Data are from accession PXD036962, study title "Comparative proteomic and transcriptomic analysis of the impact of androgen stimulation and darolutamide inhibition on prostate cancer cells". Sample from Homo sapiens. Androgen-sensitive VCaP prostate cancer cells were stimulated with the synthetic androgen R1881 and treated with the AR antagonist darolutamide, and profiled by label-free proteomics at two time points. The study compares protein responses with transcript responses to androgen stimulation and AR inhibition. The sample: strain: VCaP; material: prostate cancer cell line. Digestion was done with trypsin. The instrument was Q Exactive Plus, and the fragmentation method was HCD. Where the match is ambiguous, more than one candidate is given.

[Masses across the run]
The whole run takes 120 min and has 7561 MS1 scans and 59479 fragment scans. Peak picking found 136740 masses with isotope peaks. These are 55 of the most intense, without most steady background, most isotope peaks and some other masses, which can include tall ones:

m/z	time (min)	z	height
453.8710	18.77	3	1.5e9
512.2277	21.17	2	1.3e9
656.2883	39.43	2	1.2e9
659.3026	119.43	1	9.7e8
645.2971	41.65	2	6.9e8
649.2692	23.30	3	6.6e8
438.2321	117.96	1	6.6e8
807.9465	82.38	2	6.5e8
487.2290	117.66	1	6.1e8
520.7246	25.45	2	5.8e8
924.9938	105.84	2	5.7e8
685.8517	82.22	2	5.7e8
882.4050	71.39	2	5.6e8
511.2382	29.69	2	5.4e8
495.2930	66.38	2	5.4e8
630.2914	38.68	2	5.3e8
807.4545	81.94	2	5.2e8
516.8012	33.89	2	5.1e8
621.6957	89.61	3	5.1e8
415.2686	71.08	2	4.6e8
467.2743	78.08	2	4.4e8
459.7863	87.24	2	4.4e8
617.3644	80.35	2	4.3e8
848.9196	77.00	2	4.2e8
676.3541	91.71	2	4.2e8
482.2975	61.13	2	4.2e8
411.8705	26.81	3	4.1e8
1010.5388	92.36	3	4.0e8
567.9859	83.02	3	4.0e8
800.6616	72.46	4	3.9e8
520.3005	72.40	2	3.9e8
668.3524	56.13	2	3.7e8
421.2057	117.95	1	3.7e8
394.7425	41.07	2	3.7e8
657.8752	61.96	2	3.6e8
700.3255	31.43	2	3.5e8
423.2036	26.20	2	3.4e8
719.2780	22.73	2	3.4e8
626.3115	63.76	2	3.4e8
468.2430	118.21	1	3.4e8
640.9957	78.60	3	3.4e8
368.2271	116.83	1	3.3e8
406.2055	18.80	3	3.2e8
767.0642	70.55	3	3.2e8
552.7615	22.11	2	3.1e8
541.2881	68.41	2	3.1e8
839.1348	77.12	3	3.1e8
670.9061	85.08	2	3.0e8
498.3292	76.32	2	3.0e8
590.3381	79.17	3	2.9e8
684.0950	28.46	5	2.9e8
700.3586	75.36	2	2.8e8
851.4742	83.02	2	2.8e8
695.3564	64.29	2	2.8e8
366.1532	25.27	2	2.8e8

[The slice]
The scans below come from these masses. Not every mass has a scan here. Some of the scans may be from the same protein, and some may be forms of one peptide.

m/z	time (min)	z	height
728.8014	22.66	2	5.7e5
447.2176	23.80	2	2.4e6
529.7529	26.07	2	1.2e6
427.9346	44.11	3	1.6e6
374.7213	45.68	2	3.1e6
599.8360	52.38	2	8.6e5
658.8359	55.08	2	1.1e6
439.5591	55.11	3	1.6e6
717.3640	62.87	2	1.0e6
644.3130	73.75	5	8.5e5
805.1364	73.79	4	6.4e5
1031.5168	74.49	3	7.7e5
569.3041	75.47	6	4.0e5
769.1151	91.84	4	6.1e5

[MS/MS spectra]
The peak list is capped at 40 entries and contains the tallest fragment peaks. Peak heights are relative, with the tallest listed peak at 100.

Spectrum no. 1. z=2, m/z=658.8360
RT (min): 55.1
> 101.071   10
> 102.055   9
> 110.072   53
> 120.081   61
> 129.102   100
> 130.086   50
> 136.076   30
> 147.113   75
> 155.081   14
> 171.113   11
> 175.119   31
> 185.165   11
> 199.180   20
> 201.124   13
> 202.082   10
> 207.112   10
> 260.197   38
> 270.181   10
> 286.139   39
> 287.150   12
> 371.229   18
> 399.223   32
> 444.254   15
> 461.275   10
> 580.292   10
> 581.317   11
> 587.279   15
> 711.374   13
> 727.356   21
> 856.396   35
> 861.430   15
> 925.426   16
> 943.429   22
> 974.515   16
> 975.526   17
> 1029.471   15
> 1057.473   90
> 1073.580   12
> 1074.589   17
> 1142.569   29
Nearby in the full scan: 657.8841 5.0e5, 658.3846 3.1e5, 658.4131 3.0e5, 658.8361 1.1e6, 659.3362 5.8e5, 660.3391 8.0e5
Fragment assignments:
147.113  y1 +K
260.197  y2 +I
461.275  y4 +SN
580.292  b4
727.356  b5 +F
856.396  b6 +E
943.429  b7 +S
1057.473  b8 +N
129.102  y1-H2O
130.086  y1-NH3
287.150  b2-NH3
925.426  b7-H2O
202.082  int SN
102.055  imm(E)
120.081  imm(F)
Hits: {"FREFFESNIK": "very strong"}
Source protein: Tetraspanin-14 (TSPAN14, Q8NG11)

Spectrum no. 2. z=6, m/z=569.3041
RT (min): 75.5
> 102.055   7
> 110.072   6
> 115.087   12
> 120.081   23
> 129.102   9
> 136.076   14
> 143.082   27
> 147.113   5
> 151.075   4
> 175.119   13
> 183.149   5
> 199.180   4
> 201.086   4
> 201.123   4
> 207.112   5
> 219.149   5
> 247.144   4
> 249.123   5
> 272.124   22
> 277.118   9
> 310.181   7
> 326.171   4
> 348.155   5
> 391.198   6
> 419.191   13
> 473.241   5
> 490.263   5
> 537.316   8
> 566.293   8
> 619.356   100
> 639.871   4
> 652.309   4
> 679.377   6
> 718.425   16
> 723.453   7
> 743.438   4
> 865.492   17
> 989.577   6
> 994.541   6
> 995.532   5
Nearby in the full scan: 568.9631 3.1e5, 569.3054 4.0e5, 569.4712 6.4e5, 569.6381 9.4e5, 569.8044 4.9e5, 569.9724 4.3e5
Fragment assignments: none made
Hits: no peptide assigned

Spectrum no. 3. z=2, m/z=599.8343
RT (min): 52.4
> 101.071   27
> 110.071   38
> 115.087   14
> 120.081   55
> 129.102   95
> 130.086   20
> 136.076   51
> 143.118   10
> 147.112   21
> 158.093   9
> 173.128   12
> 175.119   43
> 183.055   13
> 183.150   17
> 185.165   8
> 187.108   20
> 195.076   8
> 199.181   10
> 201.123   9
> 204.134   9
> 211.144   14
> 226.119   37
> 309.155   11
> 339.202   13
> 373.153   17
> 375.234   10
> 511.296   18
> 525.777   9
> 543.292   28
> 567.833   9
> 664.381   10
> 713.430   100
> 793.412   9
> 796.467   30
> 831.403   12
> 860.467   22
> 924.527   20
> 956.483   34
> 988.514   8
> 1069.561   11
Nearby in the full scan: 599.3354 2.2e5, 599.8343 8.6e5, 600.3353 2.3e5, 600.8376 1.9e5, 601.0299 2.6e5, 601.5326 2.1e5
Fragment assignments:
175.119  y1 +R
375.234  y3 +SI
713.430  y6 +PQL
860.467  y7 +M(ox)
543.292  y9 2+ +PQ
211.144  b2 +LP
339.202  b3 +Q
158.093  y1-NH3
796.467  y7-CH4SO
924.527  y8-CH4SO
511.296  y9-CH4SO 2+
183.150  a2
567.833  p-CH4SO 2+
373.153  int PQM(ox)
101.071  imm(Q)
Hits: {"LPQM(ox)PQLSIR": "very strong"}
Source protein: BRCA2-interacting transcriptional repressor EMSY (EMSY, Q7Z589)

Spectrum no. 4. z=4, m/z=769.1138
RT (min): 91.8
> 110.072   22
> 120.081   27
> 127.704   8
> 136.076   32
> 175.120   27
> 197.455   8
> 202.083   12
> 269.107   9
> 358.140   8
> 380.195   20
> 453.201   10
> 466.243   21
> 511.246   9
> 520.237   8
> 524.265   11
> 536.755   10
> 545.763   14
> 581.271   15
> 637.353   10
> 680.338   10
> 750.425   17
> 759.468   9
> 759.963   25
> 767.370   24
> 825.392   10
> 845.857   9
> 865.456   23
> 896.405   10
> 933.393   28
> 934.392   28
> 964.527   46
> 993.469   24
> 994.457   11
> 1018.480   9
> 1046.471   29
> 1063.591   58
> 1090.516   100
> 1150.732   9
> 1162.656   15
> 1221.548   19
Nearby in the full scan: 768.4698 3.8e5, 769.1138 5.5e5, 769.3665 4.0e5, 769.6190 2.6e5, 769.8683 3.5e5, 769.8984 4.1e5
Fragment assignments:
175.120  y1 +R
466.243  y3 +QY
581.271  y4 +D
680.338  y5 +V
767.370  y6 +S
896.405  y7 +E
993.469  y8 +P
1090.516  y9 +P
545.763  y9 2+
1221.548  y10 +M
933.393  b8
1046.471  b9 +L
536.755  y9-H2O 2+
1018.480  a9
202.083  int NS
269.107  int HM
380.195  int IEH
110.072  imm(H)
120.081  imm(F)
136.076  imm(Y)
934.392  b8 iso1
Hits: {"ANDHQGFYLLNSIIEHMPPESVDQYR": "strong"}
Source protein: Exportin-2 (CSE1L, P55060)
Probably co-isolated: GSSGSVVVDLLYWR (2+, m/z 769.40): y3 524.265, y6 865.456, y7 964.527, y8 1063.591

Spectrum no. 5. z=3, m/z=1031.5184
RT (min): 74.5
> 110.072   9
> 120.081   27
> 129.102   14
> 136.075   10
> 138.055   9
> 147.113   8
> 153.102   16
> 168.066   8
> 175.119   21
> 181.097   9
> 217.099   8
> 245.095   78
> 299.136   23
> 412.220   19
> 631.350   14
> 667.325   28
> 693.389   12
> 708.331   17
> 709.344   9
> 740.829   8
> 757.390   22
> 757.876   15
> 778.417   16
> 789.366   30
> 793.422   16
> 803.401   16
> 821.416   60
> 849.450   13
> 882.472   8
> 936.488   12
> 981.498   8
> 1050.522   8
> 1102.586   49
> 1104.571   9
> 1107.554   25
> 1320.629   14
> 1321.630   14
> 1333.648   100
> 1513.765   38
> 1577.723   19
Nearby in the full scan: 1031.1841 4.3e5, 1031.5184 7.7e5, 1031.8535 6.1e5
Fragment assignments:
175.119  y1 +R
631.350  y5
778.417  y6 +F
849.450  y7 +A
936.488  y8 +S
1050.522  y9 +N
1107.554  y10 +G
1333.648  y12 +PE
667.325  y12 2+
1577.723  y14 +PM(ox)
789.366  y14 2+
708.331  b7
821.416  b8 +L
1102.586  b11 +PIA
757.390  b15 2+
803.401  b8-H2O
793.422  a8
217.099  int PM(ox)-CO
245.095  int PM(ox)
299.136  int PSN
412.220  int PSNL
110.072  imm(H)
120.081  imm(F)
Hits: {"TGSPLDHLPIAPSNLPM(ox)PEGNSAFTQQVR as its M+2 isotope": "strong"}
Source protein: Mediator of RNA polymerase II transcription subunit 12 (MED12, Q93074)

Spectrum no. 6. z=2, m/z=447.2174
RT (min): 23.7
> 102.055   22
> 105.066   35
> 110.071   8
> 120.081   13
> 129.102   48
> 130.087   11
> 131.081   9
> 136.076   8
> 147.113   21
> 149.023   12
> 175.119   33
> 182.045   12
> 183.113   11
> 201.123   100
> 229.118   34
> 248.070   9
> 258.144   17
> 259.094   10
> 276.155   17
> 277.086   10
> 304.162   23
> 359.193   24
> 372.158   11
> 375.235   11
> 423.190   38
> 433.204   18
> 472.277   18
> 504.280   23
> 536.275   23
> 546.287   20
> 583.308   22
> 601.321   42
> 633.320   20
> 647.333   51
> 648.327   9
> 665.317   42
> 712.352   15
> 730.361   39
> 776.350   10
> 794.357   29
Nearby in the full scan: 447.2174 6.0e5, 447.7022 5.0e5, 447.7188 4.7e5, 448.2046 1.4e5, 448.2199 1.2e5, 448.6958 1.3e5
Fragment assignments:
147.113  y1 +K
276.155  y2 +E
423.190  y3 +M(ox)
536.275  y4 +I
665.317  y5 +E
794.357  y6 +E
229.118  b2 +VE
129.102  y1-H2O
130.087  y1-NH3
258.144  y2-H2O
359.193  y3-CH4SO
472.277  y4-CH4SO
601.321  y5-CH4SO
730.361  y6-CH4SO
776.350  y6-H2O
201.123  a2
102.055  imm(E)
Hits: {"VEEIM(ox)EK": "very strong"}
Source protein: Protein phosphatase 1B (PPM1B, O75688)

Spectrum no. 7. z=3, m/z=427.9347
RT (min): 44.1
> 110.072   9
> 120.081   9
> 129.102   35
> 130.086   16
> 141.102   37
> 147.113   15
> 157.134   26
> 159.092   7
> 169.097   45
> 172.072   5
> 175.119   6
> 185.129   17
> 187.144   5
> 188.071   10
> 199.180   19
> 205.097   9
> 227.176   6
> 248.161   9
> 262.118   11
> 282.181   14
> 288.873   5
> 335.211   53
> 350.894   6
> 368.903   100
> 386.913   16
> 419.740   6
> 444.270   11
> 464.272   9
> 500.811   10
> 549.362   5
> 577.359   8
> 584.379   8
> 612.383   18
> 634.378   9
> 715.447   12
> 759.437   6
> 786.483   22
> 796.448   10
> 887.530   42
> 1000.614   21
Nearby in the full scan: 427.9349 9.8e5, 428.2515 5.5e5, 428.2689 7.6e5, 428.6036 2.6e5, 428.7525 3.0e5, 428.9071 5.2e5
Fragment assignments:
147.113  y1 +K
248.161  y2 +T
715.447  y6
786.483  y7 +A
887.530  y8 +T
444.270  y8 2+
1000.614  y9 +L
500.811  y9 2+
169.097  b2 +PA
282.181  b3 +I
129.102  y1-H2O
130.086  y1-NH3
141.102  a2
Hits: {"PAILTATRPITK": "very strong"}
Source protein: BRCA2-interacting transcriptional repressor EMSY (EMSY, Q7Z589)

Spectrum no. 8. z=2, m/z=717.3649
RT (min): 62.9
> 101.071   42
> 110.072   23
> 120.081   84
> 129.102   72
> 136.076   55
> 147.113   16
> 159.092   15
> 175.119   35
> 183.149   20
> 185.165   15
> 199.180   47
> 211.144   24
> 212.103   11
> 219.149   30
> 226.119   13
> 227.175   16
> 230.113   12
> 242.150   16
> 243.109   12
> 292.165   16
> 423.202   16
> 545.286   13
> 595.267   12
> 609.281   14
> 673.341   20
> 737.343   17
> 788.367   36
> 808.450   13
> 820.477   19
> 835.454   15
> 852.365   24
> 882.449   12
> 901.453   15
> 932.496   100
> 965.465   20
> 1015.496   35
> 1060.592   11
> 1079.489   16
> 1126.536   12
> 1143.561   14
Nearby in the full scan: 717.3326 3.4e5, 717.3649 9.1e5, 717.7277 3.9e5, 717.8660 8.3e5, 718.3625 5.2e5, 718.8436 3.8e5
Fragment assignments:
175.119  y1 +R
423.202  y3 +TM(ox)
609.281  y4 +W
737.343  y5 +Q
852.365  y6 +D
1079.489  y8 +NL
227.175  b2 +IL
545.286  y4-CH4SO
673.341  y5-CH4SO
788.367  y6-CH4SO
901.453  y7-CH4SO
1015.496  y8-CH4SO
1143.561  y9-CH4SO
199.180  a2
101.071  imm(Q)
159.092  imm(W)
Hits: {"ILQNLDQWTM(ox)R": "very strong"}
Source protein: Mediator of RNA polymerase II transcription subunit 12 (MED12, Q93074)

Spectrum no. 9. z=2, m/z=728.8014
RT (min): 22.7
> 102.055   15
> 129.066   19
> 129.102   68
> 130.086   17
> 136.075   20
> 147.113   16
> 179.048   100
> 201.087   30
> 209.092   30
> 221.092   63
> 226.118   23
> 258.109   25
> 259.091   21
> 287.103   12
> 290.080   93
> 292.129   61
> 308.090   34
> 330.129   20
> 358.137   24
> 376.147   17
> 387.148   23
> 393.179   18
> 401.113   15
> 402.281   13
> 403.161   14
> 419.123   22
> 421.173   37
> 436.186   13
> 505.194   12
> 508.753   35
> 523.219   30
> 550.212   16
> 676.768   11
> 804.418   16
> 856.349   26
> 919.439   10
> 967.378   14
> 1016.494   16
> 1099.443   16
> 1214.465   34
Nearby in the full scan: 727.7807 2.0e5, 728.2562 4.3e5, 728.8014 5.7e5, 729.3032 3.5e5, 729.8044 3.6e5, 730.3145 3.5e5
Fragment assignments:
147.113  y1 +K
436.186  y3 +C(cam)E
523.219  y4 +S
856.349  y7 +GFE
1099.443  y9 +DQ
1214.465  y10 +D
129.102  y1-H2O
130.086  y1-NH3
967.378  y8-NH3
226.118  b2-NH3
102.055  imm(E)
Hits: {"NKDDQGFESC(cam)EK": "very strong"}
Source protein: Little elongation complex subunit 2 (ICE2, Q659A1)

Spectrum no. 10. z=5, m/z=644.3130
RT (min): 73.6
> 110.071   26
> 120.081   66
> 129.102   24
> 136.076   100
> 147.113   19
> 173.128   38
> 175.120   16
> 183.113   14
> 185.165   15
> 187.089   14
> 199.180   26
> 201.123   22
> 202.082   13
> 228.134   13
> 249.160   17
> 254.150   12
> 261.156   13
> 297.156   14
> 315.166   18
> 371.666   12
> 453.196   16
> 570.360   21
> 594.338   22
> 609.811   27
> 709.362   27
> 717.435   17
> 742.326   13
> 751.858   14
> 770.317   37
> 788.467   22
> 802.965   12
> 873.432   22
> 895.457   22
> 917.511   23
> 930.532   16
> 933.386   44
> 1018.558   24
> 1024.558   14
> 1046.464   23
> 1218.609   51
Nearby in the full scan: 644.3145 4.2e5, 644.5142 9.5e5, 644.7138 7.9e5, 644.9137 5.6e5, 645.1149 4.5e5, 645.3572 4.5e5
Fragment assignments:
147.113  y1 +K
594.338  y4 +QYR
709.362  y5 +D
895.457  y7 +SV
1218.609  y10 +PPE
609.811  y10 2+
751.858  y12 2+ +HM(ox)
770.317  b7
933.386  b8 +Y
1046.464  b9 +L
129.102  y1-H2O
742.326  a7
173.128  int SI-CO
183.113  int SI-H2O
201.123  int SI
202.082  int NS
228.134  int LN
297.156  int LNS-H2O
315.166  int LNS
110.071  imm(H)
120.081  imm(F)
136.076  imm(Y)
Hits: {"ANDHQGFYLLNSIIEHM(ox)PPESVDQYRK": "strong"}
Source protein: Exportin-2 (CSE1L, P55060)

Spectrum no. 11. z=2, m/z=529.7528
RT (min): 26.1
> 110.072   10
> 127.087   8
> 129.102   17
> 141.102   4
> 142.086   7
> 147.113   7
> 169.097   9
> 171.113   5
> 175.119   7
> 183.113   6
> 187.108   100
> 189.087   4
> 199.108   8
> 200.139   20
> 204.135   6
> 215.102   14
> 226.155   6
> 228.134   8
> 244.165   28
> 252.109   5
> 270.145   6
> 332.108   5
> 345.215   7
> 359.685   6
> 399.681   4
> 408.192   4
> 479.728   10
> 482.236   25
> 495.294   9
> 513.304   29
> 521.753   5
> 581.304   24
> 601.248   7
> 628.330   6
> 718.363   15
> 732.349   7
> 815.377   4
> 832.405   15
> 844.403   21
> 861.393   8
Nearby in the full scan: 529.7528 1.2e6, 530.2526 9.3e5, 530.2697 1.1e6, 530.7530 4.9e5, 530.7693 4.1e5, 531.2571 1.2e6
Fragment assignments:
147.113  y1 +K
244.165  y2 +P
345.215  y3 +T
513.304  y5 +PA
628.330  y6 +D
844.403  y8 +SE
215.102  b2 +DV
129.102  y1-H2O
226.155  y2-H2O
495.294  y5-H2O
187.108  a2
141.102  int PA-CO
169.097  int PA
171.113  int TP-CO
199.108  int TP
270.145  int PAT
332.108  int SED
Hits: {"DVSEDPATPK": "very strong"}
Source protein: RalBP1-associated Eps domain-containing protein 2 (REPS2, Q8NFH8)
Probably co-isolated: NLNHVSYGR (2+, m/z 530.27): y1 175.119, b2 228.134, y4 482.236, y5 581.304, y6 718.363, y7 832.405

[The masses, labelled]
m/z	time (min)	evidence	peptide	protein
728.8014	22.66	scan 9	NKDDQGFESC(cam)EK	ICE2
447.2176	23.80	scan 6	VEEIM(ox)EK	PPM1B
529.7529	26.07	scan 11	DVSEDPATPK	REPS2
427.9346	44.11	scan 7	PAILTATRPITK	EMSY
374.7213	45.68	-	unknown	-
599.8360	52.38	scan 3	LPQM(ox)PQLSIR	EMSY
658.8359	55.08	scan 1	FREFFESNIK	TSPAN14
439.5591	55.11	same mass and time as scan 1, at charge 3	FREFFESNIK	TSPAN14
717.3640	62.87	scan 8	ILQNLDQWTM(ox)R	MED12
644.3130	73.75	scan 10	ANDHQGFYLLNSIIEHM(ox)PPESVDQYRK	CSE1L
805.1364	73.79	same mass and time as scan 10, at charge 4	ANDHQGFYLLNSIIEHM(ox)PPESVDQYRK	CSE1L
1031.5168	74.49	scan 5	TGSPLDHLPIAPSNLPM(ox)PEGNSAFTQQVR as its M+2 isotope	MED12
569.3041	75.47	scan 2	unknown	-
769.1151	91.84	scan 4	ANDHQGFYLLNSIIEHMPPESVDQYR	CSE1L

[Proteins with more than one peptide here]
- Scans 3 and 7: 2 peptides of BRCA2-interacting transcriptional repressor EMSY (EMSY, Q7Z589). These scans cover residues 621-632 and 991-1000 of its 1322 residues.
- Scans 4 and 10: 2 peptides of Exportin-2 (CSE1L, P55060). These scans cover residues 742-768 of its 971 residues.
- Scans 5 and 8: 2 peptides of Mediator of RNA polymerase II transcription subunit 12 (MED12, Q93074). These scans cover residues 390-418 and 1347-1357 of its 2177 residues.